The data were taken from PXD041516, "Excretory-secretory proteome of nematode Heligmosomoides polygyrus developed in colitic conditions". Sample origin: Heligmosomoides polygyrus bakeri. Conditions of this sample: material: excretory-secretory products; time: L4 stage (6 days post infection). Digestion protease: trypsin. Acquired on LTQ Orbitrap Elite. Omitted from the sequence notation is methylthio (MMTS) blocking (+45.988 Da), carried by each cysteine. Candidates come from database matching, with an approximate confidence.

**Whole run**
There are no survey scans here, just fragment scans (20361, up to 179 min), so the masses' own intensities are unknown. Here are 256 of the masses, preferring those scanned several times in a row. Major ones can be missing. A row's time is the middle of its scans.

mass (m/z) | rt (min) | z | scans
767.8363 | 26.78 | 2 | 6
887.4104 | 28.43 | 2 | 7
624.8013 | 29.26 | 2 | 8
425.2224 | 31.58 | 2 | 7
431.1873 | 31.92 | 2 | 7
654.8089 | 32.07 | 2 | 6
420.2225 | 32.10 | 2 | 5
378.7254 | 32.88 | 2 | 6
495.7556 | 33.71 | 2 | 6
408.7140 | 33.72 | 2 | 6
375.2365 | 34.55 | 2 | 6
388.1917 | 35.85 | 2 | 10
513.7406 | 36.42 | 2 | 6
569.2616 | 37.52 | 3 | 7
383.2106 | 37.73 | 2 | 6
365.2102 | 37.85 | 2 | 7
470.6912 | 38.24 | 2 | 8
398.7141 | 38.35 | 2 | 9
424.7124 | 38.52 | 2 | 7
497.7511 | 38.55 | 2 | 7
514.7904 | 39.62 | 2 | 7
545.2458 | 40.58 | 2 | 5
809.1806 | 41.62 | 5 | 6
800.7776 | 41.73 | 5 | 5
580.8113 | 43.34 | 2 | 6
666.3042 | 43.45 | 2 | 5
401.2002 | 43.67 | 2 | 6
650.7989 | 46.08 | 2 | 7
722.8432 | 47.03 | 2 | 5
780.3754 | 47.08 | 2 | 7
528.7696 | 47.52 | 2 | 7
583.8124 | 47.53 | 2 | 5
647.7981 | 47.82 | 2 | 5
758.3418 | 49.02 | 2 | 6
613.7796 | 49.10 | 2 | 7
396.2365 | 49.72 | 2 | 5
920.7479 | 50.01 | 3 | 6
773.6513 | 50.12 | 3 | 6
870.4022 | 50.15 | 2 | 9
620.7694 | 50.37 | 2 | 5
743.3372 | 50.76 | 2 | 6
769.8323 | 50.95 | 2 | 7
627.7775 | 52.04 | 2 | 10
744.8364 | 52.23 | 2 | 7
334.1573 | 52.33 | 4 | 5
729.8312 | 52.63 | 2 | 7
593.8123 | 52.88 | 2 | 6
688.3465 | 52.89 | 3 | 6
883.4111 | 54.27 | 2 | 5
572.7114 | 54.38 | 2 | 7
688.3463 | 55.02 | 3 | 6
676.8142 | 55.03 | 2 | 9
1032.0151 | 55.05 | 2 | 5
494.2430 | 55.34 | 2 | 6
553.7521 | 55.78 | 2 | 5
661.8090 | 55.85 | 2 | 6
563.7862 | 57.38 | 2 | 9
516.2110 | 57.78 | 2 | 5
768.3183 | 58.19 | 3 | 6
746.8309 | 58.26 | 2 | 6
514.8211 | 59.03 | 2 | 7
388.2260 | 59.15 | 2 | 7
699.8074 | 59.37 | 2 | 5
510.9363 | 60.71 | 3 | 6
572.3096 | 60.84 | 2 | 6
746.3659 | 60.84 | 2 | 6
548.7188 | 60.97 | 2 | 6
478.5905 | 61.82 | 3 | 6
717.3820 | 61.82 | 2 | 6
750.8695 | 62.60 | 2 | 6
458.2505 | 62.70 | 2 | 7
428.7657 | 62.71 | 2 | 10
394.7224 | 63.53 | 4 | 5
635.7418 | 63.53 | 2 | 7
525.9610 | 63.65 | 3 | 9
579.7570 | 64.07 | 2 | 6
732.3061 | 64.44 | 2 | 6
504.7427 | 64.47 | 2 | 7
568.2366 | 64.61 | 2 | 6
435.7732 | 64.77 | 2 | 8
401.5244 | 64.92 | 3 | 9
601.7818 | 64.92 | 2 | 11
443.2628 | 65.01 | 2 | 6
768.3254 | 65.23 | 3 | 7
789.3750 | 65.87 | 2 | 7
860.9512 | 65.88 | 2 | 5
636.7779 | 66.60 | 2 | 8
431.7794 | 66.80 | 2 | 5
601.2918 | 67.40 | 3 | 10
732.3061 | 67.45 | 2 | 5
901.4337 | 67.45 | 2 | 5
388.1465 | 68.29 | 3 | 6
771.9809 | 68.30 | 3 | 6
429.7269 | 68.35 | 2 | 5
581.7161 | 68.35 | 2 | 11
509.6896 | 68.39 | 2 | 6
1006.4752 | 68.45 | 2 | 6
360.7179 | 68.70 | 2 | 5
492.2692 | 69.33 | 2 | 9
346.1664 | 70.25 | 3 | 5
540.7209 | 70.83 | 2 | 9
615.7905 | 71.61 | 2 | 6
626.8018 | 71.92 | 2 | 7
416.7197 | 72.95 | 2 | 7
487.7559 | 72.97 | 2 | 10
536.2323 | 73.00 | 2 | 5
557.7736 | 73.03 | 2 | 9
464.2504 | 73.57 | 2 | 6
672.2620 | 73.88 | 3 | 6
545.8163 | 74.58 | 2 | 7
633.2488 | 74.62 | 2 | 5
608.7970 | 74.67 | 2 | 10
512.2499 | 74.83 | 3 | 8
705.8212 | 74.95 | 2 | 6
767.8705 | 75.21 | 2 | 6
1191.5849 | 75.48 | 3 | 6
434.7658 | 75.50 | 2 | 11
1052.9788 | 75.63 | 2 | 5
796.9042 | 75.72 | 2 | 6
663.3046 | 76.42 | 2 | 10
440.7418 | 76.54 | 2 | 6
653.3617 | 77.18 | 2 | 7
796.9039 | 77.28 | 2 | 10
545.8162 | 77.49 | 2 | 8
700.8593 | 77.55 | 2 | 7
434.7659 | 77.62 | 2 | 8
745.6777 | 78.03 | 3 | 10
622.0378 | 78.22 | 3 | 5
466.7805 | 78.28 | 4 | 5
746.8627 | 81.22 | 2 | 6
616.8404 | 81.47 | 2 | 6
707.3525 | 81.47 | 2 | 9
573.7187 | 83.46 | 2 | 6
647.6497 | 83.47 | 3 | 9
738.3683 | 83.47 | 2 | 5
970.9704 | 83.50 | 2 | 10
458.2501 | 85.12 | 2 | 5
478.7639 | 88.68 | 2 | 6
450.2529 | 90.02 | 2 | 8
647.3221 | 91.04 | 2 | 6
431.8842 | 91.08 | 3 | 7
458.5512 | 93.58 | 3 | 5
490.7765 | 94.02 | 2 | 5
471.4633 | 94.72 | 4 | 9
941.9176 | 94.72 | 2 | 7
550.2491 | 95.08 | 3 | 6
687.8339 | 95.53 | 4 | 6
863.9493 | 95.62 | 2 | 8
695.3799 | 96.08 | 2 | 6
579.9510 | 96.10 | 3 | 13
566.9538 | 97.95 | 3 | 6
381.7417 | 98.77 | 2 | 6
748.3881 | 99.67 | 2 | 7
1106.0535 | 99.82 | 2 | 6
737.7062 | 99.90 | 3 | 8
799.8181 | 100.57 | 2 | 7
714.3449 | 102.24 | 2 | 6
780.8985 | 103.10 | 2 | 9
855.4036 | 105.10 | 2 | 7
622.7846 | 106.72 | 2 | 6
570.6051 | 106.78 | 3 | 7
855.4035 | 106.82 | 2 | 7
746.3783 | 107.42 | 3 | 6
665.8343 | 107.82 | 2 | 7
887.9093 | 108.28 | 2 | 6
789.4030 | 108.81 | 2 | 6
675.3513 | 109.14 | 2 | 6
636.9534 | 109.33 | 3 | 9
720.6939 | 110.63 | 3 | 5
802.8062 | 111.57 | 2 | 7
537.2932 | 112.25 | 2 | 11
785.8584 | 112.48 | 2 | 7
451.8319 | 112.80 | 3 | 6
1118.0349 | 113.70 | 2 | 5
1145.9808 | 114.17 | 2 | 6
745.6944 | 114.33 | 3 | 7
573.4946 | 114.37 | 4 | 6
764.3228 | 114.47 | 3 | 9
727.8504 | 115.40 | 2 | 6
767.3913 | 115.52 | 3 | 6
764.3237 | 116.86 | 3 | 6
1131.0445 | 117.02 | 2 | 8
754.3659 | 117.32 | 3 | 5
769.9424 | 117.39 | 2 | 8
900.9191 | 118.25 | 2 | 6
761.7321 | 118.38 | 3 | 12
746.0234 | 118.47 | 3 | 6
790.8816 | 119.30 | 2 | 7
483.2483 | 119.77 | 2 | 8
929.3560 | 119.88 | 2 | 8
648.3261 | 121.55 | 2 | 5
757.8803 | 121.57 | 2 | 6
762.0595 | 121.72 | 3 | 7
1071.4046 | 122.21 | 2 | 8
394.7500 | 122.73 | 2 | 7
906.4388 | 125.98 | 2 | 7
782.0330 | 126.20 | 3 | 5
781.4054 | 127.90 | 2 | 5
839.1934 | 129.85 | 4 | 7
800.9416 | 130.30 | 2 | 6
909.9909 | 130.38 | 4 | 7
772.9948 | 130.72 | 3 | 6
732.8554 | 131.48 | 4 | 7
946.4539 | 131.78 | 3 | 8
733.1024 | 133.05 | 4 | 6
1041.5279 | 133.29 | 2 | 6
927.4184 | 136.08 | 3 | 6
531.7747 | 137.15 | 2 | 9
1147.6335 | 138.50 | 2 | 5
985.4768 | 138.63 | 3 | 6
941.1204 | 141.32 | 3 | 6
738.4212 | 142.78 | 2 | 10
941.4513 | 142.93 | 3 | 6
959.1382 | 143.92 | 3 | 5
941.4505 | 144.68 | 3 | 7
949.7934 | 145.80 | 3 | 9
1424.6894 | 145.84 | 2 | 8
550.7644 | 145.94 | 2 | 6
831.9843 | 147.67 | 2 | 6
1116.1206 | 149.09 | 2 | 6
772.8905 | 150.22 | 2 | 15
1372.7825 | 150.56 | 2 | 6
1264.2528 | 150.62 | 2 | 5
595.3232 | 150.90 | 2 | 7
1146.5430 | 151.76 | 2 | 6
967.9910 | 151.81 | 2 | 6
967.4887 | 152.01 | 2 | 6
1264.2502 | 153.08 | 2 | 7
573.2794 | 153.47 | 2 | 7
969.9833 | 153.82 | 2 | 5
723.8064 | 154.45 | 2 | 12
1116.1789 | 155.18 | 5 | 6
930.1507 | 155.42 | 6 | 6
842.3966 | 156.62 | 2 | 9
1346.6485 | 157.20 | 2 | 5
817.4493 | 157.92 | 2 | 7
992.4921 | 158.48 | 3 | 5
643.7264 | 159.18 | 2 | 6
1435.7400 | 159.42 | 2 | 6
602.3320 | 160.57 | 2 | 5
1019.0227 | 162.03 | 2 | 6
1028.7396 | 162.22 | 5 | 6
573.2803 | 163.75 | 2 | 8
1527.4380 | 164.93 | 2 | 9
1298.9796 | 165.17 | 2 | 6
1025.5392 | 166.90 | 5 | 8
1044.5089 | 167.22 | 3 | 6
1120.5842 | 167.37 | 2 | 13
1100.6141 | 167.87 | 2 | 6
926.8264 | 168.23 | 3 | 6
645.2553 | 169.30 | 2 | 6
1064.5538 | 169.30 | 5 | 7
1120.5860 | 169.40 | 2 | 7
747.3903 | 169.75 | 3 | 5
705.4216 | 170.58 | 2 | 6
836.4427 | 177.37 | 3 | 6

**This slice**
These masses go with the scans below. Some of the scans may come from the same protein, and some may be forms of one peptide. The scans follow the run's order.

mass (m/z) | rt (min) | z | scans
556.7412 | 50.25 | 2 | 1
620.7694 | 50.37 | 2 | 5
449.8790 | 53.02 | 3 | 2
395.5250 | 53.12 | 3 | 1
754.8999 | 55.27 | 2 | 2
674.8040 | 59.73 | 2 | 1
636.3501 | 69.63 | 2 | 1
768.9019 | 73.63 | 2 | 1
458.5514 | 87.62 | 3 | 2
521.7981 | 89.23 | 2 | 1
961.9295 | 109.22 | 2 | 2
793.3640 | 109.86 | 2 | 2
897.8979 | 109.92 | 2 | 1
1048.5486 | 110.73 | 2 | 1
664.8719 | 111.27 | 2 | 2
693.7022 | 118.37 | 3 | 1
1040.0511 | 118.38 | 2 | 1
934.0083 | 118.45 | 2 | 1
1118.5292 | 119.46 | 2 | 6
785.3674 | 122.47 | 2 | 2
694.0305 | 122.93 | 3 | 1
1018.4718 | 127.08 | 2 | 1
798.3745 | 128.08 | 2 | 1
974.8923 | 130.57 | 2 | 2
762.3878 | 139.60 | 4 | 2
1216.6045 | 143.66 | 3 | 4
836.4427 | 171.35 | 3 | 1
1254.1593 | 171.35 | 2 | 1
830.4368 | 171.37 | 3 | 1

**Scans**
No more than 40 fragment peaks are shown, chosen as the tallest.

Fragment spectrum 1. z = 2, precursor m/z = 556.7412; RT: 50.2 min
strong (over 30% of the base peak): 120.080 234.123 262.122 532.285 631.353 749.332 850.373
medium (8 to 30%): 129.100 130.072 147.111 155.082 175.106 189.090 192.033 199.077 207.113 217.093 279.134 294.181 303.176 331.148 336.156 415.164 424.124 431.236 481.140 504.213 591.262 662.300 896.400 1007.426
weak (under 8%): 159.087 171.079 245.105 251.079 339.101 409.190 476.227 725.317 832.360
Assignment: ESFSADDVDK, 0.99
Assignments:
| m/z | ion |
|---|---|
| 120.080 | imm. F |
| 147.111 | y1 |
| 189.090 | a2 |
| 336.156 | a3 |
| 504.213 | b5-H2O |
| 591.262 | y5 |
| 662.300 | y6 |
| 749.332 | y7 |
| 896.400 | y8 |

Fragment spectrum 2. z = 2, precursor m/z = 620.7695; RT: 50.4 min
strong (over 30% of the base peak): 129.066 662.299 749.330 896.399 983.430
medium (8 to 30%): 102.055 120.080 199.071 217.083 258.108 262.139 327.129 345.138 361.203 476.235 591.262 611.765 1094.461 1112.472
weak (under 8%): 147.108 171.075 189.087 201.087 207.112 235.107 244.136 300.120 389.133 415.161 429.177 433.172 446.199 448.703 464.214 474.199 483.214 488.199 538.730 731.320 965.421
Against scan 1, this peptide measures about 128.06 Da heavier. The peaks in common include that scan's y5, y6, y7 and y8.
Assignment: GAESFSADDVDK, 0.99
Assignments:
| m/z | ion |
|---|---|
| 102.055 | imm. E |
| 120.080 | imm. F |
| 129.066 | b2 |
| 189.087 | int. ES-CO |
| 199.071 | int. ES-H2O |
| 201.087 | int. AE |
| 207.112 | int. SF-CO |
| 217.083 | int. ES |
| 235.107 | int. SF |
| 258.108 | b3 |
| 262.139 | y2 |
| 327.129 | b4-H2O |
| 345.138 | b4 |
| 448.703 | y8(2+) |
| 474.199 | b5-H2O |
| 476.235 | y4 |
| 483.214 | y9-H2O(2+) |
| 591.262 | y5 |
| 611.765 | parent-H2O(2+) |
| 662.299 | y6 |
| 731.320 | y7-H2O |
| 749.330 | y7 |
| 896.399 | y8 |
| 965.421 | y9-H2O |
| 983.430 | y9 |
| 1094.461 | y10-H2O |
| 1112.472 | y10 |

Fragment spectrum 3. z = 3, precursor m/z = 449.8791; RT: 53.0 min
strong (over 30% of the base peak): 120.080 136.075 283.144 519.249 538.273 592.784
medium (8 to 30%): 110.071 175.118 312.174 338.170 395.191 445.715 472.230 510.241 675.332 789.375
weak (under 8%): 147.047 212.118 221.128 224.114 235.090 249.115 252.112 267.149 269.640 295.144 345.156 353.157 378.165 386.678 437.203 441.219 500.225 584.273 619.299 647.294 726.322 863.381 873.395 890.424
Assignment: YFFTNHPEHR, 0.99
Assignments:
| m/z | ion |
|---|---|
| 110.071 | imm. H |
| 120.080 | imm. F |
| 136.075 | imm. Y |
| 175.118 | y1 |
| 267.149 | int. FF-CO |
| 269.640 | y4(2+) |
| 283.144 | a2 |
| 295.144 | int. FF |
| 312.174 | y2 |
| 338.170 | y5(2+) |
| 353.157 | int. TNH |
| 386.678 | y6-NH3(2+) |
| 395.191 | y6(2+) |
| 437.203 | y7-NH3(2+) |
| 441.219 | y3 |
| 445.715 | y7(2+) |
| 500.225 | int. FTNH |
| 510.241 | y8-H2O(2+) |
| 519.249 | y8(2+) |
| 538.273 | y4 |
| 584.273 | y9-NH3(2+) |
| 592.784 | y9(2+) |
| 675.332 | y5 |
| 789.375 | y6 |
| 873.395 | y7-NH3 |
| 890.424 | y7 |

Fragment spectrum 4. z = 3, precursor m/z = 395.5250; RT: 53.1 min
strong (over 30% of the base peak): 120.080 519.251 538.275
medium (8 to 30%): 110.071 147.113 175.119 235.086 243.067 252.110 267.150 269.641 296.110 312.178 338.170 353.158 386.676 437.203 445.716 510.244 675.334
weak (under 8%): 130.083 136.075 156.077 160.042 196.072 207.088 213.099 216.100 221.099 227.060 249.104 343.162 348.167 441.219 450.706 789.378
Relative to scan 3, this peptide measures about 163.06 Da lighter. Shared peaks include scan 3's y3, y4, y4(2+), y5, y5(2+), y6, y7(2+) and y8(2+).
Assignment: FFTNHPEHR, 0.99
Assignments:
| m/z | ion |
|---|---|
| 110.071 | imm. H |
| 120.080 | imm. F |
| 175.119 | y1 |
| 216.100 | int. TN |
| 252.110 | int. NH |
| 267.150 | a2 |
| 269.641 | y4(2+) |
| 312.178 | y2 |
| 338.170 | y5(2+) |
| 353.158 | int. TNH |
| 386.676 | y6-NH3(2+) |
| 437.203 | b7(2+) |
| 441.219 | y3 |
| 445.716 | y7(2+) |
| 519.251 | y8(2+) |
| 538.275 | y4 |
| 675.334 | y5 |
| 789.378 | y6 |

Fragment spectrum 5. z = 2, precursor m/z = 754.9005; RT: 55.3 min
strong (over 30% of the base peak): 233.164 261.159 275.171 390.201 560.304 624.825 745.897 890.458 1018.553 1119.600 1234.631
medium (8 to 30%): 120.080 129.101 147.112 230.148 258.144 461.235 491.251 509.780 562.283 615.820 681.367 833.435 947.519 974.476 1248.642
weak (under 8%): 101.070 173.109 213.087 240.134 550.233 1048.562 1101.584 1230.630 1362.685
Assignment: FLETKGSALTADQK, 0.99
Assignments:
| m/z | ion |
|---|---|
| 101.070 | imm. Q |
| 120.080 | imm. F |
| 129.101 | y1-H2O |
| 147.112 | y1 |
| 230.148 | int. TK |
| 233.164 | a2 |
| 258.144 | y2-NH3 |
| 261.159 | b2 |
| 275.171 | y2 |
| 390.201 | b3 |
| 461.235 | y4 |
| 491.251 | b4 |
| 509.780 | y10(2+) |
| 560.304 | b11(2+) |
| 562.283 | y5 |
| 615.820 | y12-H2O(2+) |
| 624.825 | y12(2+) |
| 681.367 | y13(2+) |
| 745.897 | parent-H2O(2+) |
| 833.435 | y8 |
| 890.458 | y9 |
| 947.519 | b9 |
| 1018.553 | y10 |
| 1048.562 | b10 |
| 1101.584 | b11-H2O |
| 1119.600 | b11 |
| 1230.630 | y12-H2O |
| 1234.631 | b12 |
| 1248.642 | y12 |
| 1362.685 | b13 |

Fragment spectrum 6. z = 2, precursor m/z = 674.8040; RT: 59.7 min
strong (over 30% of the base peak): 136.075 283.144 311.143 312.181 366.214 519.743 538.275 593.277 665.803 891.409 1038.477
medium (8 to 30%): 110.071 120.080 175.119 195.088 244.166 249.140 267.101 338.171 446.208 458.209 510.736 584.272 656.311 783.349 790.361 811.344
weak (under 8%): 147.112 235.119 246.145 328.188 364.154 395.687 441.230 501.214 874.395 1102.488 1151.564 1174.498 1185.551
Against scan 3, the neutral mass is about 0.98 Da heavier. Shared peaks include that scan's y1, y2, y4 and y5(2+). Shifted by that mass, divided by the ion's charge: that scan's y6 to 790.361, y6(2+) to 395.687, y7 to 891.409, y7(2+) to 446.208, y8(2+) to 519.743.
Assignment: YFFTN(+0.98)HPEHR, 0.99
Assignments:
| m/z | ion |
|---|---|
| 110.071 | imm. H |
| 120.080 | imm. F |
| 136.075 | imm. Y |
| 175.119 | y1 |
| 235.119 | int. HP |
| 283.144 | a2 |
| 311.143 | b2 |
| 312.181 | y2 |
| 338.171 | y5(2+) |
| 364.154 | int. FTN(+0.98) |
| 395.687 | y6(2+) |
| 446.208 | y7(2+) |
| 458.209 | b3 |
| 501.214 | int. FTN(+0.98)H |
| 510.736 | y8-H2O(2+) |
| 519.743 | y8(2+) |
| 538.275 | y4 |
| 584.272 | y9-H2O(2+) |
| 593.277 | y9(2+) |
| 665.803 | parent-H2O(2+) |
| 783.349 | a6 |
| 790.361 | y6 |
| 811.344 | b6 |
| 891.409 | y7 |
| 1038.477 | y8 |
| 1174.498 | b9 |
| 1185.551 | y9 |

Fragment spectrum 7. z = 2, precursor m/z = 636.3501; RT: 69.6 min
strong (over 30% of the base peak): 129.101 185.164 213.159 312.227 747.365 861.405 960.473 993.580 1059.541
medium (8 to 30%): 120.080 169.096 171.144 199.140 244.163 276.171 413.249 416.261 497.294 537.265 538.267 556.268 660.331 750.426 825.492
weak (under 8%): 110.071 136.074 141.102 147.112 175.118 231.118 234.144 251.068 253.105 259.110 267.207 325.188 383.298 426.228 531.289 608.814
Assignment: LVVVNSEDQLR, 0.99
Assignments:
| m/z | ion |
|---|---|
| 175.118 | y1 |
| 185.164 | a2 |
| 213.159 | b2 |
| 312.227 | b3 |
| 416.261 | y3 |
| 531.289 | y4 |
| 660.331 | y5 |
| 747.365 | y6 |
| 861.405 | y7 |
| 960.473 | y8 |
| 1059.541 | y9 |

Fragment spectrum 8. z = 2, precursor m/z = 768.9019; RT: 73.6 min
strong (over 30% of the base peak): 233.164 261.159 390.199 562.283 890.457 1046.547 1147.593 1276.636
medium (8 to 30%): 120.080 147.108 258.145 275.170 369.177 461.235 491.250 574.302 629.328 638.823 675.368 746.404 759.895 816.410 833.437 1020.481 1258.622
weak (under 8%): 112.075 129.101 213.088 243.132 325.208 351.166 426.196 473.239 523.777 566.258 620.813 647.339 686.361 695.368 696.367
Compared with scan 5, this peptide measures about 28.00 Da heavier. The peaks in common include that scan's b2, b3, b4, y2, y4, y5, y8 and y9. Moved by the same mass, divided by the ion's charge: scan 5's b11 to 1147.593, b11(2+) to 574.302, y10 to 1046.547, y10(2+) to 523.777, y12 to 1276.636.
Assignment: FLETK(+27.99)GSALTADQK, 0.90
Assignments:
| m/z | ion |
|---|---|
| 120.080 | imm. F |
| 129.101 | y1-H2O |
| 233.164 | a2 |
| 243.132 | int. LE |
| 258.145 | y2-NH3 |
| 261.159 | b2 |
| 275.170 | y2 |
| 390.199 | b3 |
| 461.235 | y4 |
| 473.239 | b4-H2O |
| 491.250 | b4 |
| 523.777 | y10(2+) |
| 562.283 | y5 |
| 574.302 | b11(2+) |
| 629.328 | b5-H2O |
| 638.823 | y12(2+) |
| 647.339 | b5 |
| 675.368 | y6 |
| 695.368 | y13(2+) |
| 746.404 | y7 |
| 759.895 | parent-H2O(2+) |
| 816.410 | y8-NH3 |
| 833.437 | y8 |
| 890.457 | y9 |
| 1046.547 | y10 |
| 1147.593 | b11 |
| 1258.622 | y12-H2O |
| 1276.636 | y12 |

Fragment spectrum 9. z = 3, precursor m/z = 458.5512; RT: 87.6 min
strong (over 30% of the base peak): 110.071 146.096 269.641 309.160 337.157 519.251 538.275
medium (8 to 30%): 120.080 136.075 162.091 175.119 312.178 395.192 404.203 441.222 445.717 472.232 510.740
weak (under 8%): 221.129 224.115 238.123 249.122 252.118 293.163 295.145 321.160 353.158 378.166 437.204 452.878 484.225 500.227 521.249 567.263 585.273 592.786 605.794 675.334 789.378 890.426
Compared with scan 3, this peptide measures about 26.02 Da heavier. Recurring here: that scan's y4(2+), y5, y6, y6(2+), y7, y7(2+), y8(2+) and y9(2+).
Assignment: (+26.02)-YFFTNHPEHR, 0.90
Assignments:
| m/z | ion |
|---|---|
| 110.071 | imm. H |
| 120.080 | imm. F |
| 136.075 | imm. Y |
| 162.091 | a1 |
| 175.119 | y1 |
| 269.641 | y4(2+) |
| 295.145 | int. FF |
| 309.160 | a2 |
| 312.178 | y2 |
| 337.157 | b2 |
| 353.158 | int. TNH |
| 395.192 | y6(2+) |
| 437.204 | y7-NH3(2+) |
| 441.222 | y3 |
| 445.717 | y7(2+) |
| 452.878 | parent-NH3(3+) |
| 484.225 | b3 |
| 500.227 | int. FTNH |
| 510.740 | y8-NH3(2+) |
| 519.251 | y8(2+) |
| 521.249 | y4-NH3 |
| 538.275 | y4 |
| 567.263 | b4-H2O |
| 585.273 | b4 |
| 592.786 | y9(2+) |
| 675.334 | y5 |
| 789.378 | y6 |
| 890.426 | y7 |

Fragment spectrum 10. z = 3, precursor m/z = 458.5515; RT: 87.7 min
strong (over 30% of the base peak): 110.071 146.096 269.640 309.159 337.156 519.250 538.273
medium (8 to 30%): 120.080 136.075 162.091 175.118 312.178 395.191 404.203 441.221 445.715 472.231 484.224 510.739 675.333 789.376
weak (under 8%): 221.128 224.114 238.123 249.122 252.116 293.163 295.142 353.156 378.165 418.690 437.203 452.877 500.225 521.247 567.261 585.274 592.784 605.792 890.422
The same precursor as scan 9 and at about the same time. The peaks in common include scan 9's y4(2+), y5, y6, y6(2+), y7, y7(2+), y8(2+) and y9(2+).
Assignment: (+26.02)-YFFTNHPEHR, 0.90
Assignments:
| m/z | ion |
|---|---|
| 110.071 | imm. H |
| 120.080 | imm. F |
| 136.075 | imm. Y |
| 162.091 | a1 |
| 175.118 | y1 |
| 221.128 | int. FT-CO |
| 249.122 | int. FT |
| 269.640 | y4(2+) |
| 295.142 | int. FF |
| 309.159 | a2 |
| 312.178 | y2 |
| 337.156 | b2 |
| 353.156 | int. TNH |
| 395.191 | y6(2+) |
| 418.690 | b6(2+) |
| 437.203 | y7-NH3(2+) |
| 441.221 | y3 |
| 445.715 | y7(2+) |
| 452.877 | parent-NH3(3+) |
| 484.224 | b3 |
| 500.225 | int. FTNH |
| 510.739 | y8-NH3(2+) |
| 519.250 | y8(2+) |
| 521.247 | y4-NH3 |
| 538.273 | y4 |
| 567.261 | b4-H2O |
| 585.274 | b4 |
| 592.784 | y9(2+) |
| 675.333 | y5 |
| 789.376 | y6 |
| 890.422 | y7 |

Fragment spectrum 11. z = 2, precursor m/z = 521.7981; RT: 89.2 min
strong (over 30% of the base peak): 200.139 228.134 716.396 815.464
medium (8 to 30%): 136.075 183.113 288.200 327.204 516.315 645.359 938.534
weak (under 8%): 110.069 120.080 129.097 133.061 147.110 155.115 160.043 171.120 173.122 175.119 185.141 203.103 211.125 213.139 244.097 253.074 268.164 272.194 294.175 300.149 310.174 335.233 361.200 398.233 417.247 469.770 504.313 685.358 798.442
Assignment: NLVAEVELR, 0.99
Assignments:
| m/z | ion |
|---|---|
| 175.119 | y1 |
| 200.139 | a2 |
| 228.134 | b2 |
| 288.200 | y2 |
| 310.174 | b3-NH3 |
| 327.204 | b3 |
| 417.247 | y3 |
| 516.315 | y4 |
| 645.359 | y5 |
| 716.396 | y6 |
| 798.442 | y7-NH3 |
| 815.464 | y7 |

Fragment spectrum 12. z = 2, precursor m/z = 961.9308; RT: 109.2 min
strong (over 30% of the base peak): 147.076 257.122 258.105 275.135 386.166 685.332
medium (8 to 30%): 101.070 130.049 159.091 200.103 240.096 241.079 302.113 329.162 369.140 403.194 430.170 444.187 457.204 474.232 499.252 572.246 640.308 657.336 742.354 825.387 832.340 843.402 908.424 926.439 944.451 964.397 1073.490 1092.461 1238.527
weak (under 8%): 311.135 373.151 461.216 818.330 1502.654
Assignment: AAWDQLGTTFNDEAQQQ, 0.99
Assignments:
| m/z | ion |
|---|---|
| 101.070 | imm. Q |
| 130.049 | y1-NH3 |
| 147.076 | y1 |
| 159.091 | imm. W |
| 200.103 | int. AQ |
| 257.122 | y2-H2O |
| 258.105 | y2-NH3 |
| 275.135 | y2 |
| 302.113 | int. WD |
| 329.162 | b3 |
| 373.151 | int. AWD |
| 386.166 | y3-NH3 |
| 403.194 | y3 |
| 430.170 | int. WDQ |
| 444.187 | b4 |
| 457.204 | y4-NH3 |
| 474.232 | y4 |
| 572.246 | b5 |
| 657.336 | a6 |
| 685.332 | b6 |
| 742.354 | b7 |
| 825.387 | b8-H2O |
| 832.340 | y7 |
| 843.402 | b8 |
| 926.439 | b9-H2O |
| 944.451 | b9 |
| 1238.527 | y11 |
| 1502.654 | b14-H2O |

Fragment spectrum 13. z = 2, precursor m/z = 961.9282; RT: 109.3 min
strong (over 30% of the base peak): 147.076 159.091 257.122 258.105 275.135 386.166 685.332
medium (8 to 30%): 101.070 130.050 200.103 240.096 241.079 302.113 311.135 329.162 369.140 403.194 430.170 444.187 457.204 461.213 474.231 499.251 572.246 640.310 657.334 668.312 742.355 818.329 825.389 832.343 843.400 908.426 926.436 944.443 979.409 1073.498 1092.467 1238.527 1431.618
The same precursor as scan 12 and at about the same time. Shared peaks include that scan's b8, b9, y1, y2, y3, y4, y7 and y11.
Assignment: AAWDQLGTTFNDEAQQQ, 0.99
Assignments:
| m/z | ion |
|---|---|
| 101.070 | imm. Q |
| 130.050 | y1-NH3 |
| 147.076 | y1 |
| 159.091 | imm. W |
| 200.103 | int. AQ |
| 257.122 | y2-H2O |
| 275.135 | y2 |
| 302.113 | int. WD |
| 329.162 | b3 |
| 386.166 | y3-NH3 |
| 403.194 | y3 |
| 430.170 | int. WDQ |
| 444.187 | b4 |
| 457.204 | y4-NH3 |
| 474.231 | y4 |
| 572.246 | b5 |
| 657.334 | a6 |
| 685.332 | b6 |
| 742.355 | b7 |
| 825.389 | b8-H2O |
| 832.343 | y7 |
| 843.400 | b8 |
| 926.436 | b9-H2O |
| 944.443 | b9 |
| 979.409 | y8 |
| 1073.498 | b10-H2O |
| 1238.527 | y11 |
| 1431.618 | b13-H2O |

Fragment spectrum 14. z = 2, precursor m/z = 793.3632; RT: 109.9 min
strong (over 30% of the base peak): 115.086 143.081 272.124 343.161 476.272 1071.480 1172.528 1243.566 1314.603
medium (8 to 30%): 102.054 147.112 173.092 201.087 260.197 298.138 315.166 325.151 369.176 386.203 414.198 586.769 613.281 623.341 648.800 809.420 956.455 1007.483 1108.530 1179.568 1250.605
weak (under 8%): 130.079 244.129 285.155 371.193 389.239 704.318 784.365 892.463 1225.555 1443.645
Assignment: AAEAATDM(+15.99)WFSELK, 0.99
Assignments:
| m/z | ion |
|---|---|
| 102.054 | imm. E |
| 115.086 | a2 |
| 143.081 | b2 |
| 147.112 | y1 |
| 173.092 | int. AT |
| 201.087 | int. AE |
| 244.129 | a3 |
| 260.197 | y2 |
| 272.124 | b3 |
| 315.166 | a4 |
| 325.151 | b4-H2O |
| 343.161 | b4 |
| 386.203 | a5 |
| 389.239 | y3 |
| 414.198 | b5 |
| 476.272 | y4 |
| 586.769 | y9(2+) |
| 613.281 | y10-H2O(2+) |
| 623.341 | y5 |
| 648.800 | y11-H2O(2+) |
| 784.365 | parent-H2O(2+) |
| 809.420 | y6 |
| 956.455 | y7 |
| 1007.483 | y8-CH4SO |
| 1071.480 | y8 |
| 1108.530 | y9-CH4SO |
| 1172.528 | y9 |
| 1179.568 | y10-CH4SO |
| 1225.555 | y10-H2O |
| 1243.566 | y10 |
| 1250.605 | y11-CH4SO |
| 1314.603 | y11 |
| 1443.645 | y12 |

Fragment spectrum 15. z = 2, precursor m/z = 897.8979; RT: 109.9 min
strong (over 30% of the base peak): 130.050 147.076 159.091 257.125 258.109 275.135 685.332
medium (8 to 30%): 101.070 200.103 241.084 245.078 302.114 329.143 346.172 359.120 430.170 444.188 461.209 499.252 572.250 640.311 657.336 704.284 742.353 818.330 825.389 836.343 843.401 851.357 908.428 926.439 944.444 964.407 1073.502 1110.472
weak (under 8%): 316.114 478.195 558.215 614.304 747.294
Against scan 13, the neutral mass is about 128.06 Da lighter. Shared peaks include that scan's b4, b5, b6, b7, b8, b9, y1 and y2. Shifted by that mass: that scan's y4 to 346.172 (y3 here), y7 to 704.284 (y6 here), y8 to 851.357 (y7 here), y11 to 1110.472 (y10 here).
Assignment: AAWDQLGTTFNDEAQQ, 0.99
Assignments:
| m/z | ion |
|---|---|
| 101.070 | imm. Q |
| 130.050 | y1-NH3 |
| 147.076 | y1 |
| 159.091 | imm. W |
| 200.103 | int. AQ |
| 245.078 | int. DE |
| 257.125 | y2-H2O |
| 258.109 | y2-NH3 |
| 275.135 | y2 |
| 302.114 | int. WD |
| 316.114 | int. DEA |
| 329.143 | y3-NH3 |
| 346.172 | y3 |
| 359.120 | int. NDE |
| 430.170 | int. WDQ |
| 444.188 | b4 |
| 478.195 | int. TFND |
| 572.250 | b5 |
| 657.336 | a6 |
| 685.332 | b6 |
| 704.284 | y6 |
| 742.353 | b7 |
| 825.389 | b8-H2O |
| 843.401 | b8 |
| 851.357 | y7 |
| 926.439 | b9-H2O |
| 944.444 | b9 |
| 1073.502 | b10-H2O |
| 1110.472 | y10 |

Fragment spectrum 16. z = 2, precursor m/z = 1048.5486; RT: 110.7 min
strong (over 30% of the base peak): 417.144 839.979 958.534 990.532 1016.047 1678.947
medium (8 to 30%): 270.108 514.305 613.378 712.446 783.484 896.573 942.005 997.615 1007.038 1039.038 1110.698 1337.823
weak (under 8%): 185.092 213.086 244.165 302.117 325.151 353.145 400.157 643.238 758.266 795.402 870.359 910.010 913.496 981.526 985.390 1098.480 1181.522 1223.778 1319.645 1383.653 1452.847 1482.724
Assignment: DPGM(+15.99)PEDNILTLAVVNRPK selected as M+1, 0.99
Assignments:
| m/z | ion |
|---|---|
| 185.092 | a2 |
| 213.086 | b2 |
| 244.165 | y2 |
| 270.108 | b3 |
| 302.117 | int. PGM(+15.99) |
| 353.145 | b4-CH4SO |
| 417.144 | b4 |
| 514.305 | y4 |
| 613.378 | y5 |
| 643.238 | b6 |
| 712.446 | y6 |
| 758.266 | b7 |
| 783.484 | y7 |
| 839.979 | y15(2+) |
| 896.573 | y8 |
| 910.010 | y17-CH4SO(2+) |
| 913.496 | y16(2+) |
| 942.005 | y17(2+) |
| 958.534 | y18-CH4SO(2+) |
| 981.526 | y18-H2O(2+) |
| 985.390 | b9 |
| 990.532 | y18(2+) |
| 997.615 | y9 |
| 1016.047 | parent-CH4SO(2+) |
| 1039.038 | parent-H2O(2+) |
| 1098.480 | b10 |
| 1110.698 | y10 |
| 1181.522 | b11-H2O |
| 1223.778 | y11 |
| 1319.645 | b13-CH4SO |
| 1337.823 | y12 |
| 1383.653 | b13 |
| 1452.847 | y13 |
| 1482.724 | b14 |
| 1678.947 | y15 |

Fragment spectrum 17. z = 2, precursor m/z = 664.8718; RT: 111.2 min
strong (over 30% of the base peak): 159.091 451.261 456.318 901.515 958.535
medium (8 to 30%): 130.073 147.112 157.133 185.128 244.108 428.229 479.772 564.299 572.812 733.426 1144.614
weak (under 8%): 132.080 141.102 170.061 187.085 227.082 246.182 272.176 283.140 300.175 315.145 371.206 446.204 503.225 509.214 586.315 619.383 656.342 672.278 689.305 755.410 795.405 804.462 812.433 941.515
Assignment: ALWGPANYPLVK, 0.99
Assignments:
| m/z | ion |
|---|---|
| 147.112 | y1 |
| 157.133 | a2 |
| 159.091 | imm. W |
| 185.128 | b2 |
| 244.108 | int. WG |
| 246.182 | y2 |
| 283.140 | int. PAN |
| 371.206 | b3 |
| 428.229 | b4 |
| 446.204 | int. PANY |
| 451.261 | y8(2+) |
| 456.318 | y4 |
| 479.772 | y9(2+) |
| 564.299 | y10-NH3(2+) |
| 572.812 | y10(2+) |
| 619.383 | y5 |
| 656.342 | int. PANYPL |
| 733.426 | y6 |
| 804.462 | y7 |
| 901.515 | y8 |
| 941.515 | y9-NH3 |
| 958.535 | y9 |
| 1144.614 | y10 |

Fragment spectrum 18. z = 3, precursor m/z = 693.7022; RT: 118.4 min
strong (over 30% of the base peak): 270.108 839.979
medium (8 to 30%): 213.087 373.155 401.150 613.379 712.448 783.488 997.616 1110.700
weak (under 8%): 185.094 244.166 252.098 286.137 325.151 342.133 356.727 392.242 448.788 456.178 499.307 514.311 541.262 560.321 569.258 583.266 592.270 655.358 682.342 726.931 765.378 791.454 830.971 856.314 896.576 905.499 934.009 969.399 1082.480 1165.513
Assignment: DPGMPEDNILTLAVVNRPK, 0.99
Assignments:
| m/z | ion |
|---|---|
| 185.094 | a2 |
| 213.087 | b2 |
| 244.166 | y2 |
| 252.098 | b3-H2O |
| 270.108 | b3 |
| 342.133 | int. PED |
| 356.727 | y6(2+) |
| 373.155 | a4 |
| 392.242 | y7(2+) |
| 401.150 | b4 |
| 448.788 | y8(2+) |
| 499.307 | y9(2+) |
| 514.311 | y4 |
| 569.258 | int. PEDNI |
| 613.379 | y5 |
| 655.358 | y18(3+) |
| 682.342 | int. PEDNIL |
| 712.448 | y6 |
| 726.931 | y13(2+) |
| 783.488 | y7 |
| 791.454 | y14(2+) |
| 830.971 | y15-H2O(2+) |
| 839.979 | y15(2+) |
| 856.314 | b8 |
| 896.576 | y8 |
| 905.499 | y16(2+) |
| 934.009 | y17(2+) |
| 969.399 | b9 |
| 997.616 | y9 |
| 1082.480 | b10 |
| 1110.700 | y10 |
| 1165.513 | b11-H2O |

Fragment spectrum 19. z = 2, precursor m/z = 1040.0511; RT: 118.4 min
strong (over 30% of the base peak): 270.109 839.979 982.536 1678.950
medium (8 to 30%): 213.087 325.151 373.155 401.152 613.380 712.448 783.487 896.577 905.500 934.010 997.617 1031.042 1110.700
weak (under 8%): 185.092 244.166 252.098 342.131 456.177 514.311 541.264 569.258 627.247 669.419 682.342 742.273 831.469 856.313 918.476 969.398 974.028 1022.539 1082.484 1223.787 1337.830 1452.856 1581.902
Same neutral mass as scan 18, in a different charge state and at about the same time. Recurring here: scan 18's y6, y7, y8, y9, y10, y15(2+), y16(2+) and y17(2+).
Assignment: DPGMPEDNILTLAVVNRPK, 0.99
Assignments:
| m/z | ion |
|---|---|
| 185.092 | a2 |
| 213.087 | b2 |
| 244.166 | y2 |
| 252.098 | b3-H2O |
| 270.109 | b3 |
| 342.131 | int. PED |
| 373.155 | a4 |
| 401.152 | b4 |
| 456.177 | int. PEDN |
| 514.311 | y4 |
| 569.258 | int. PEDNI |
| 613.380 | y5 |
| 627.247 | b6 |
| 669.419 | y12(2+) |
| 682.342 | int. PEDNIL |
| 712.448 | y6 |
| 742.273 | b7 |
| 783.487 | y7 |
| 831.469 | y15-NH3(2+) |
| 839.979 | y15(2+) |
| 856.313 | b8 |
| 896.577 | y8 |
| 905.500 | y16(2+) |
| 918.476 | b17(2+) |
| 934.010 | y17(2+) |
| 969.398 | b9 |
| 974.028 | y18-NH3(2+) |
| 982.536 | y18(2+) |
| 997.617 | y9 |
| 1031.042 | parent-H2O(2+) |
| 1082.484 | b10 |
| 1110.700 | y10 |
| 1223.787 | y11 |
| 1337.830 | y12 |
| 1452.856 | y13 |
| 1581.902 | y14 |
| 1678.950 | y15 |

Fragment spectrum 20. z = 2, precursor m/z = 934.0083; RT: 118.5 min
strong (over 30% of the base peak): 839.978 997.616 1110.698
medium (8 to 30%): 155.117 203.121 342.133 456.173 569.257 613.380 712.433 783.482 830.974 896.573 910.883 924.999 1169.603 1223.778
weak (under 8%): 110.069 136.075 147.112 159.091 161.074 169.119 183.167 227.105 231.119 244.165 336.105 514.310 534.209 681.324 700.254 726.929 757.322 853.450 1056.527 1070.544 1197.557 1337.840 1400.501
Compared with scan 18, the neutral mass is about 212.08 Da lighter. Shared peaks include scan 18's y4, y5, y7, y8, y9, y10, y13(2+) and y15(2+). Shifted by that mass: scan 18's b9 to 757.322 (b7 here).
Assignment: GMPEDNILTLAVVNRPK, 0.99
Assignments:
| m/z | ion |
|---|---|
| 147.112 | y1 |
| 161.074 | a2 |
| 244.165 | y2 |
| 456.173 | int. PEDN |
| 514.310 | y4 |
| 569.257 | int. PEDNI |
| 613.380 | y5 |
| 726.929 | y13(2+) |
| 757.322 | b7 |
| 783.482 | y7 |
| 830.974 | y15-H2O(2+) |
| 839.978 | y15(2+) |
| 896.573 | y8 |
| 924.999 | parent-H2O(2+) |
| 997.616 | y9 |
| 1110.698 | y10 |
| 1223.778 | y11 |
| 1337.840 | y12 |

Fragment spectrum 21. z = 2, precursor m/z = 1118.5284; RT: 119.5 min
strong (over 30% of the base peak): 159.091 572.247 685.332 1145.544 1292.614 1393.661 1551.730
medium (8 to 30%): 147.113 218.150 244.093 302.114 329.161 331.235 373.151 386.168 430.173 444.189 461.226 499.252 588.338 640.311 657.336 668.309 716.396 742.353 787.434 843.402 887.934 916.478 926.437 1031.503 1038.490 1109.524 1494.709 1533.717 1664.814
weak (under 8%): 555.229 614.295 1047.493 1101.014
Against scan 12, the neutral mass is about 313.20 Da heavier. Recurring here: that scan's b3, b4, b5, b6, b7 and b8. Moved by the same mass: that scan's y2 to 588.338 (y5 here), y3 to 716.396 (y6 here), y4 to 787.434 (y7 here), y7 to 1145.544 (y10 here), y11 to 1551.730 (y14 here).
Assignment: AAWDQLGTTFNDEAQQQ(+0.98)LAK, 0.55; AAWDQLGTTFNDEAQQ(+0.98)QLAK, 0.45
Positional isomers that this scan does not fully resolve.
Assignments (top candidate):
| m/z | ion |
|---|---|
| 147.113 | y1 |
| 159.091 | imm. W |
| 218.150 | y2 |
| 244.093 | int. DQ |
| 302.114 | int. WD |
| 329.161 | b3 |
| 331.235 | y3 |
| 373.151 | int. AWD |
| 386.168 | int. QQQ(+0.98) |
| 430.173 | int. WDQ |
| 444.189 | b4 |
| 499.252 | int. QQQ(+0.98)L |
| 572.247 | b5 |
| 588.338 | y5 |
| 657.336 | a6 |
| 668.309 | b6-NH3 |
| 685.332 | b6 |
| 716.396 | y6 |
| 742.353 | b7 |
| 787.434 | y7 |
| 843.402 | b8 |
| 887.934 | y16-H2O(2+) |
| 916.478 | y8 |
| 926.437 | b9-H2O |
| 1031.503 | y9 |
| 1038.490 | y18-H2O(2+) |
| 1047.493 | y18(2+) |
| 1109.524 | parent-H2O(2+) |
| 1145.544 | y10 |
| 1292.614 | y11 |
| 1393.661 | y12 |
| 1494.709 | y13 |
| 1533.717 | y14-H2O |
| 1551.730 | y14 |
| 1664.814 | y15 |

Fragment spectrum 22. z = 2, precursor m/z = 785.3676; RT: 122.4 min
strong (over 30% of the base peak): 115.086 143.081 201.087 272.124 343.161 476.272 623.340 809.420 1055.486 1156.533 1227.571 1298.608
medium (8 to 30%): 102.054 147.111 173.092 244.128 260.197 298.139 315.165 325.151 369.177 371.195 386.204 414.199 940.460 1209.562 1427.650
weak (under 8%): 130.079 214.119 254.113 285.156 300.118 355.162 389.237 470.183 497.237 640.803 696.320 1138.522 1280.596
Relative to scan 14, this peptide measures about 15.99 Da lighter. Recurring here: that scan's b4, b5, y1, y2, y3, y4, y5 and y6. Moved by the same mass: that scan's y7 to 940.460, y8 to 1055.486, y9 to 1156.533, y10 to 1227.571, y11 to 1298.608.
Assignment: AAEAATDMWFSELK, 0.99
Assignments:
| m/z | ion |
|---|---|
| 102.054 | imm. E |
| 115.086 | a2 |
| 143.081 | b2 |
| 147.111 | y1 |
| 173.092 | int. AT |
| 201.087 | int. AE |
| 244.128 | a3 |
| 254.113 | b3-H2O |
| 260.197 | y2 |
| 272.124 | b3 |
| 315.165 | a4 |
| 325.151 | b4-H2O |
| 343.161 | b4 |
| 386.204 | a5 |
| 389.237 | y3 |
| 414.199 | b5 |
| 476.272 | y4 |
| 497.237 | b6-H2O |
| 623.340 | y5 |
| 640.803 | y11-H2O(2+) |
| 809.420 | y6 |
| 940.460 | y7 |
| 1055.486 | y8 |
| 1138.522 | y9-H2O |
| 1156.533 | y9 |
| 1209.562 | y10-H2O |
| 1227.571 | y10 |
| 1280.596 | y11-H2O |
| 1298.608 | y11 |
| 1427.650 | y12 |

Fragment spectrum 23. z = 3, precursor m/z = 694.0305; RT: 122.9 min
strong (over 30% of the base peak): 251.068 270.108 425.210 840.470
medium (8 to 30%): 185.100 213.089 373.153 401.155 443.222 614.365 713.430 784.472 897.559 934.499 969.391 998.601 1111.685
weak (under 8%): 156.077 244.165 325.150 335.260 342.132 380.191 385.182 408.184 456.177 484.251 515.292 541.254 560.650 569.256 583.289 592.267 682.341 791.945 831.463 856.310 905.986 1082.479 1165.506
Against scan 19, this peptide measures about 0.98 Da heavier. Recurring here: scan 19's b2, b3, b4, b8, b9, b10 and y2. Moved by the same mass: scan 19's y4 to 515.292, y5 to 614.365, y6 to 713.430, y7 to 784.472, y8 to 897.559.
Assignment: DPGMPEDNILTLAVVN(+0.98)RPK, 0.98
Assignments:
| m/z | ion |
|---|---|
| 213.089 | b2 |
| 244.165 | y2 |
| 270.108 | b3 |
| 342.132 | int. PED |
| 373.153 | a4 |
| 401.155 | b4 |
| 515.292 | y4 |
| 569.256 | int. PEDNI |
| 614.365 | y5 |
| 682.341 | int. PEDNIL |
| 713.430 | y6 |
| 784.472 | y7 |
| 791.945 | y14(2+) |
| 831.463 | y15-H2O(2+) |
| 840.470 | y15(2+) |
| 856.310 | b8 |
| 897.559 | y8 |
| 905.986 | y16(2+) |
| 934.499 | y17(2+) |
| 969.391 | b9 |
| 998.601 | y9 |
| 1082.479 | b10 |
| 1111.685 | y10 |
| 1165.506 | b11-H2O |

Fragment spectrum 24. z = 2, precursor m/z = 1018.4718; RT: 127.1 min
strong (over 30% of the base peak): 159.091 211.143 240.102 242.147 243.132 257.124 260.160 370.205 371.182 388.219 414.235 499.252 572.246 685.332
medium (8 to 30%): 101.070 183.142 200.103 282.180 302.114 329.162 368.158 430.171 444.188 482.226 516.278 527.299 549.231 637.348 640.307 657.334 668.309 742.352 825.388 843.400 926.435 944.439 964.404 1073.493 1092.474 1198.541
Relative to scan 12, the neutral mass is about 113.08 Da heavier. The peaks in common include that scan's b3, b4, b5, b6, b7, b8 and b9. Moved by the same mass: scan 12's y1 to 260.160 (y2 here), y2 to 388.219 (y3 here), y3 to 516.278 (y4 here).
Assignment: AAWDQLGTTFNDEAQQQL, 0.99
Assignments:
| m/z | ion |
|---|---|
| 101.070 | imm. Q |
| 159.091 | imm. W |
| 200.103 | int. AQ |
| 242.147 | y2-H2O |
| 243.132 | y2-NH3 |
| 257.124 | int. QQ |
| 260.160 | y2 |
| 302.114 | int. WD |
| 329.162 | b3 |
| 370.205 | y3-H2O |
| 388.219 | y3 |
| 430.171 | int. WDQ |
| 444.188 | b4 |
| 499.252 | y4-NH3 |
| 516.278 | y4 |
| 572.246 | b5 |
| 657.334 | a6 |
| 668.309 | b6-NH3 |
| 685.332 | b6 |
| 742.352 | b7 |
| 825.388 | b8-H2O |
| 843.400 | b8 |
| 926.435 | b9-H2O |
| 944.439 | b9 |

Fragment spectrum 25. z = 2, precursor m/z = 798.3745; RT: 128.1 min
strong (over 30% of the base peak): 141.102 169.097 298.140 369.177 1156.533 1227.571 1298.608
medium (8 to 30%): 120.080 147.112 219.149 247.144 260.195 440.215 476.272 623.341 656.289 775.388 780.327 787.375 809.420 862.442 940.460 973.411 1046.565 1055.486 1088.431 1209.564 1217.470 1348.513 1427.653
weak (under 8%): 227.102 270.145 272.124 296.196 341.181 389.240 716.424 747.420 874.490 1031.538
Relative to scan 22, the neutral mass is about 26.01 Da heavier. The peaks in common include that scan's y5, y6, y7, y8, y9, y10, y11 and y12. Shifted by that mass: scan 22's b2 to 169.097, b3 to 298.140, b4 to 369.177, b5 to 440.215.
Assignment: (+26.02)-AAEAATDMWFSELK, 0.90
Assignments:
| m/z | ion |
|---|---|
| 120.080 | imm. F |
| 141.102 | a2 |
| 147.112 | y1 |
| 169.097 | b2 |
| 260.195 | y2 |
| 270.145 | a3 |
| 272.124 | int. AEA |
| 298.140 | b3 |
| 341.181 | a4 |
| 369.177 | b4 |
| 389.240 | y3 |
| 440.215 | b5 |
| 476.272 | y4 |
| 623.341 | y5 |
| 656.289 | b7 |
| 809.420 | y6 |
| 940.460 | y7 |
| 973.411 | b9 |
| 1055.486 | y8 |
| 1156.533 | y9 |
| 1209.564 | y10-H2O |
| 1227.571 | y10 |
| 1298.608 | y11 |
| 1427.653 | y12 |

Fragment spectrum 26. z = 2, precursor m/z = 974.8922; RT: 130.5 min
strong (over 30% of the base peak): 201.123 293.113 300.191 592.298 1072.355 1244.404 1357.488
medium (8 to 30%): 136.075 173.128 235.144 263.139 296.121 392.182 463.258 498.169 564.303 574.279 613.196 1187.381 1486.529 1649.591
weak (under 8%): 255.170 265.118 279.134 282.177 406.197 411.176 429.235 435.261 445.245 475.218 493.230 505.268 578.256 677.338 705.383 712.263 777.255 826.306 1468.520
Assignment: SLVYEIGDPCNVDSDCK, 0.99
Assignments:
| m/z | ion |
|---|---|
| 136.075 | imm. Y |
| 173.128 | a2 |
| 201.123 | b2 |
| 235.144 | int. VY-CO |
| 263.139 | int. VY |
| 265.118 | int. YE-CO |
| 293.113 | int. YE |
| 300.191 | b3 |
| 392.182 | int. VYE |
| 406.197 | int. YEI |
| 435.261 | a4 |
| 445.245 | b4-H2O |
| 463.258 | b4 |
| 498.169 | y4 |
| 505.268 | int. LVYE |
| 564.303 | a5 |
| 592.298 | b5 |
| 613.196 | y5 |
| 705.383 | b6 |
| 712.263 | y6 |
| 826.306 | y7 |
| 1072.355 | y9 |
| 1187.381 | y10 |
| 1244.404 | y11 |
| 1357.488 | y12 |
| 1468.520 | y13-H2O |
| 1486.529 | y13 |
| 1649.591 | y14 |

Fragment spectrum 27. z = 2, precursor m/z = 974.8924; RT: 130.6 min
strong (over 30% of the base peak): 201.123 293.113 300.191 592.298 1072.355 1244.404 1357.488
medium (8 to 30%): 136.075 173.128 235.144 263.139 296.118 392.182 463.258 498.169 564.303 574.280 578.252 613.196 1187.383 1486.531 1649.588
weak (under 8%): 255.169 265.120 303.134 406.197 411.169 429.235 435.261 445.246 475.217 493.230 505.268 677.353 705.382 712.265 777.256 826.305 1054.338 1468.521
Same precursor as scan 26 and at about the same time. The peaks in common include that scan's y6, y7, y9, y10, y11, y12, y13 and y14.
Assignment: SLVYEIGDPCNVDSDCK, 0.99
Assignments:
| m/z | ion |
|---|---|
| 136.075 | imm. Y |
| 173.128 | a2 |
| 201.123 | b2 |
| 235.144 | int. VY-CO |
| 263.139 | int. VY |
| 265.120 | int. YE-CO |
| 293.113 | int. YE |
| 300.191 | b3 |
| 392.182 | int. VYE |
| 406.197 | int. YEI |
| 435.261 | a4 |
| 445.246 | b4-H2O |
| 463.258 | b4 |
| 498.169 | y4 |
| 505.268 | int. LVYE |
| 564.303 | a5 |
| 592.298 | b5 |
| 613.196 | y5 |
| 705.382 | b6 |
| 712.265 | y6 |
| 826.305 | y7 |
| 1054.338 | y9-H2O |
| 1072.355 | y9 |
| 1187.383 | y10 |
| 1244.404 | y11 |
| 1357.488 | y12 |
| 1468.521 | y13-H2O |
| 1486.531 | y13 |
| 1649.588 | y14 |

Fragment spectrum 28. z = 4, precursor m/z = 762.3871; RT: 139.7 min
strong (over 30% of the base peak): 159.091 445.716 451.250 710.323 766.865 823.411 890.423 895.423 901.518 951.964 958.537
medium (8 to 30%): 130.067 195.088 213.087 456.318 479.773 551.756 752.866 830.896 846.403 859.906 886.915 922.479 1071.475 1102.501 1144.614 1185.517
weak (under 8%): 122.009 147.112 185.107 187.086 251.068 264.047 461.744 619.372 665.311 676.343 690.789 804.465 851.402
Compared with scan 17, the neutral mass is about 1717.79 Da heavier. The peaks in common include scan 17's y1, y4, y7, y8, y9, y9(2+) and y10.
Assignment: GHSNNADRPGLGENIWALWGPANYPLVK, 0.90
Assignments:
| m/z | ion |
|---|---|
| 147.112 | y1 |
| 159.091 | imm. W |
| 195.088 | b2 |
| 456.318 | y4 |
| 479.773 | y9(2+) |
| 551.756 | b11-NH3(2+) |
| 710.323 | b14(2+) |
| 766.865 | b15(2+) |
| 804.465 | y7 |
| 859.906 | b16(2+) |
| 886.915 | b17-NH3(2+) |
| 895.423 | b17(2+) |
| 901.518 | y8 |
| 922.479 | y25(3+) |
| 951.964 | b18(2+) |
| 958.537 | y9 |
| 1102.501 | b11-NH3 |
| 1144.614 | y10 |

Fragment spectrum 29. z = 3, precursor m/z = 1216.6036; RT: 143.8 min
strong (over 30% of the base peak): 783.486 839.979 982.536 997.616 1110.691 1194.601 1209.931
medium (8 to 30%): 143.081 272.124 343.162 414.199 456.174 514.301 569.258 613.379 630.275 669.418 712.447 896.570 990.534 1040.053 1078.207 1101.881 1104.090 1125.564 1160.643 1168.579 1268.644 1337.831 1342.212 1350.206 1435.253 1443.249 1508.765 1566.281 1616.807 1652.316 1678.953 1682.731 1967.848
Assignment: AAEAATDM(+15.99)WFSELKDPGMPEDNILTLAVVNRPK selected as M+2, 0.50; AAEAATDMW(+15.99)FSELKDPGMPEDNILTLAVVNRPK selected as M+2, 0.50
Positional isomers that this scan does not fully resolve.
Assignments (top candidate):
| m/z | ion |
|---|---|
| 143.081 | b2 |
| 272.124 | b3 |
| 343.162 | b4 |
| 414.199 | b5 |
| 456.174 | int. PEDN |
| 569.258 | int. PEDNI |
| 613.379 | y5 |
| 630.275 | b7 |
| 669.418 | y12(2+) |
| 712.447 | y6 |
| 783.486 | y7 |
| 839.979 | y15(2+) |
| 896.570 | y8 |
| 982.536 | y18(2+) |
| 997.616 | y9 |
| 1040.053 | y19(2+) |
| 1104.090 | y20(2+) |
| 1110.691 | y10 |
| 1125.564 | y30(3+) |
| 1160.643 | y21(2+) |
| 1168.579 | y31(3+) |
| 1194.601 | parent-CH4SO(3+) |
| 1209.931 | parent-H2O(3+) |
| 1337.831 | y12 |
| 1342.212 | y24(2+) |
| 1435.253 | y25(2+) |
| 1508.765 | y26(2+) |
| 1566.281 | y27(2+) |
| 1616.807 | y28(2+) |
| 1652.316 | y29(2+) |
| 1678.953 | y15 |
| 1682.731 | b15 |
| 1967.848 | b18 |

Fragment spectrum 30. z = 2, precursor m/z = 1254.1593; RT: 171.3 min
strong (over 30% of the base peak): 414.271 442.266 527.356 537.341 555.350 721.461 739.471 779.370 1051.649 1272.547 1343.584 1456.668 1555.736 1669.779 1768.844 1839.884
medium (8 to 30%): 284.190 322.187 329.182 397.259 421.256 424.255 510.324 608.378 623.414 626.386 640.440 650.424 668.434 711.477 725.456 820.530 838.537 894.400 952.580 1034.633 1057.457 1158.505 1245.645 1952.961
Assignment: LGTGLLLAVNVLANTYDNEDVFR, 0.99
Assignments:
| m/z | ion |
|---|---|
| 322.187 | y2 |
| 329.182 | b4 |
| 414.271 | a5 |
| 421.256 | y3 |
| 424.255 | b5-H2O |
| 442.266 | b5 |
| 527.356 | a6 |
| 537.341 | b6-H2O |
| 555.350 | b6 |
| 640.440 | a7 |
| 650.424 | b7-H2O |
| 668.434 | b7 |
| 711.477 | a8 |
| 721.461 | b8-H2O |
| 739.471 | b8 |
| 779.370 | y6 |
| 820.530 | b9-H2O |
| 838.537 | b9 |
| 894.400 | y7 |
| 952.580 | b10 |
| 1034.633 | b11-NH3 |
| 1051.649 | b11 |
| 1057.457 | y8 |
| 1158.505 | y9 |
| 1245.645 | parent-NH3(2+) |
| 1272.547 | y10 |
| 1343.584 | y11 |
| 1456.668 | y12 |
| 1555.736 | y13 |
| 1669.779 | y14 |
| 1768.844 | y15 |
| 1839.884 | y16 |
| 1952.961 | y17 |

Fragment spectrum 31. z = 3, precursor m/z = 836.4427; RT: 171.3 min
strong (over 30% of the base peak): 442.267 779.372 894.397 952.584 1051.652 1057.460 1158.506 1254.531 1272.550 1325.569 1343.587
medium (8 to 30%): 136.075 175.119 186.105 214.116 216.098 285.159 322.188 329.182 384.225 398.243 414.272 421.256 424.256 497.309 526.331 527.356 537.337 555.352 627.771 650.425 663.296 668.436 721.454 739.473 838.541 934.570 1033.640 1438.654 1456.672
Same neutral mass as scan 30, at another charge and at about the same time. Shared peaks include that scan's y3, y6, y7, y8, y9, y10, y11 and y12.
Assignment: LGTGLLLAVNVLANTYDNEDVFR, 0.99
Assignments:
| m/z | ion |
|---|---|
| 136.075 | imm. Y |
| 175.119 | y1 |
| 216.098 | int. NT |
| 322.188 | y2 |
| 329.182 | b4 |
| 384.225 | int. AVNV |
| 398.243 | int. LAVN |
| 414.272 | a5 |
| 421.256 | y3 |
| 424.256 | b5-H2O |
| 442.267 | b5 |
| 527.356 | a6 |
| 537.337 | b6-H2O |
| 555.352 | b6 |
| 627.771 | y10-H2O(2+) |
| 650.425 | b7-H2O |
| 663.296 | y11-H2O(2+) |
| 668.436 | b7 |
| 739.473 | b8 |
| 779.372 | y6 |
| 838.541 | b9 |
| 894.397 | y7 |
| 934.570 | b10-H2O |
| 952.584 | b10 |
| 1033.640 | b11-H2O |
| 1051.652 | b11 |
| 1057.460 | y8 |
| 1158.506 | y9 |
| 1254.531 | y10-H2O |
| 1272.550 | y10 |
| 1325.569 | y11-H2O |
| 1343.587 | y11 |
| 1438.654 | y12-H2O |
| 1456.672 | y12 |

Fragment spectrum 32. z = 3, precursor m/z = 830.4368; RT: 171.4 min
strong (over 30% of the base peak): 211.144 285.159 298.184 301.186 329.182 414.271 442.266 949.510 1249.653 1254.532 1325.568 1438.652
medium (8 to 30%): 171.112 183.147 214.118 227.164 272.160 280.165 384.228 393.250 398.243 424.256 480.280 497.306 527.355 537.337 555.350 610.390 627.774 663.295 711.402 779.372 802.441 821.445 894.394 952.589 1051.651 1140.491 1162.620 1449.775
Relative to scan 30, the neutral mass is about 18.02 Da lighter. The peaks in common include scan 30's b4, b5, b6, b10, b11, y6 and y7. Shifted by that mass: that scan's y9 to 1140.491, y10 to 1254.532, y11 to 1325.568, y12 to 1438.652.
Assignment: LGTGLLLAVNVLANT(-18.01)YDNEDVFR, 0.85
Assignments:
| m/z | ion |
|---|---|
| 171.112 | b2 |
| 214.118 | int. VN |
| 272.160 | b3 |
| 301.186 | a4 |
| 329.182 | b4 |
| 398.243 | int. LAVN |
| 414.271 | a5 |
| 424.256 | b5-H2O |
| 442.266 | b5 |
| 527.355 | a6 |
| 537.337 | b6-H2O |
| 555.350 | b6 |
| 627.774 | y10(2+) |
| 663.295 | y11(2+) |
| 779.372 | y6 |
| 894.394 | y7 |
| 952.589 | b10 |
| 1051.651 | b11 |
| 1140.491 | y9 |
| 1254.532 | y10 |
| 1325.568 | y11 |
| 1438.652 | y12 |

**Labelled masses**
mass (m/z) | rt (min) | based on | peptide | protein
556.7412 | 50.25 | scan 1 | ESFSADDVDK | GLOBIN domain-containing protein (A0A183G0G6)
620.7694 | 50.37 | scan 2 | GAESFSADDVDK | GLOBIN domain-containing protein (A0A183G0G6)
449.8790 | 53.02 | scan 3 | YFFTNHPEHR | GLOBIN domain-containing protein (A0A183G0G6)
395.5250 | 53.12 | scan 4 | FFTNHPEHR | GLOBIN domain-containing protein (A0A183G0G6)
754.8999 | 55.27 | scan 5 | FLETKGSALTADQK | GLOBIN domain-containing protein (A0A183G0G6)
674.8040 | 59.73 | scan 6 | YFFTN(+0.98)HPEHR | GLOBIN domain-containing protein (A0A183G0G6)
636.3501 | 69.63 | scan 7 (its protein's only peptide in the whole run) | LVVVNSEDQLR | ZP domain-containing protein (A0A183GKF4) (rests on one peptide)
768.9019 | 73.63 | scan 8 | FLETK(+27.99)GSALTADQK | GLOBIN domain-containing protein (A0A183G0G6)
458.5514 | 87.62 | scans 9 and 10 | (+26.02)-YFFTNHPEHR | GLOBIN domain-containing protein (A0A183G0G6)
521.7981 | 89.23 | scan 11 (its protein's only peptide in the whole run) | NLVAEVELR | DUF4773 domain-containing protein (A0A3P8C6C6) (rests on one peptide)
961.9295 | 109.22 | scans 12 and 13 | AAWDQLGTTFNDEAQQQ | GLOBIN domain-containing protein (A0A183G0G6)
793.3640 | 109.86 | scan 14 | AAEAATDM(+15.99)WFSELK | Venom allergen/ancylostoma secreted protein-like 3 isoform 1 (G4XWX0)
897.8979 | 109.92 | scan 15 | AAWDQLGTTFNDEAQQ | GLOBIN domain-containing protein (A0A183G0G6)
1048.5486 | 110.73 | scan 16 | DPGM(+15.99)PEDNILTLAVVNRPK selected as M+1 | Venom allergen/ancylostoma secreted protein-like 3 isoform 1 (G4XWX0)
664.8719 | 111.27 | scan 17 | ALWGPANYPLVK | Venom allergen/ancylostoma secreted protein-like 3 isoform 1 (G4XWX0)
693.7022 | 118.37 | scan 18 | DPGMPEDNILTLAVVNRPK | Venom allergen/ancylostoma secreted protein-like 3 isoform 1 (G4XWX0)
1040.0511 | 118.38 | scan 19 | DPGMPEDNILTLAVVNRPK | Venom allergen/ancylostoma secreted protein-like 3 isoform 1 (G4XWX0)
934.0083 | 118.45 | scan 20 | GMPEDNILTLAVVNRPK | Venom allergen/ancylostoma secreted protein-like 3 isoform 1 (G4XWX0)
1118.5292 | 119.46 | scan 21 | AAWDQLGTTFNDEAQQQ(+0.98)LAK (site uncertain) | GLOBIN domain-containing protein (A0A183G0G6)
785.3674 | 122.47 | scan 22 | AAEAATDMWFSELK | Venom allergen/ancylostoma secreted protein-like 3 isoform 1 (G4XWX0)
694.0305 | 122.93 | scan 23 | DPGMPEDNILTLAVVN(+0.98)RPK | Venom allergen/ancylostoma secreted protein-like 3 isoform 1 (G4XWX0)
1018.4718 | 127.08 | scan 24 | AAWDQLGTTFNDEAQQQL | GLOBIN domain-containing protein (A0A183G0G6)
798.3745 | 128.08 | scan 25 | (+26.02)-AAEAATDMWFSELK | Venom allergen/ancylostoma secreted protein-like 3 isoform 1 (G4XWX0)
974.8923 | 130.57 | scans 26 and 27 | SLVYEIGDPCNVDSDCK | Venom allergen/ancylostoma secreted protein-like 3 isoform 1 (G4XWX0)
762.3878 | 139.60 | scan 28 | GHSNNADRPGLGENIWALWGPANYPLVK | Venom allergen/ancylostoma secreted protein-like 3 isoform 1 (G4XWX0)
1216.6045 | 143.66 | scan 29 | AAEAATDM(+15.99)WFSELKDPGMPEDNILTLAVVNRPK selected as M+2 (site uncertain) | Venom allergen/ancylostoma secreted protein-like 3 isoform 1 (G4XWX0)
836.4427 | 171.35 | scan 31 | LGTGLLLAVNVLANTYDNEDVFR | GLOBIN domain-containing protein (A0A183G0G6)
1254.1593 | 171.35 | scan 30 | LGTGLLLAVNVLANTYDNEDVFR | GLOBIN domain-containing protein (A0A183G0G6)
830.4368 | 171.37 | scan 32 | LGTGLLLAVNVLANT(-18.01)YDNEDVFR | GLOBIN domain-containing protein (A0A183G0G6)

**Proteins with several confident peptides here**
- Scans 1, 2, 3, 4, 5, 6, 8, 9, 10, 12, 13, 15, 21, 24, 30, 31 and 32: 10 peptides of GLOBIN domain-containing protein (HPBE_LOCUS14590, A0A183G0G6). These scans cover residues 53-62, 67-78, 85-107 and 137-170 of its 176 residues.
- Scans 14, 16, 17, 18, 19, 20, 22, 23, 25, 26, 27, 28 and 29: 7 peptides of Venom allergen/ancylostoma secreted protein-like 3 isoform 1 (G4XWX0). These scans cover residues 320-380 and 423-439 of its 469 residues.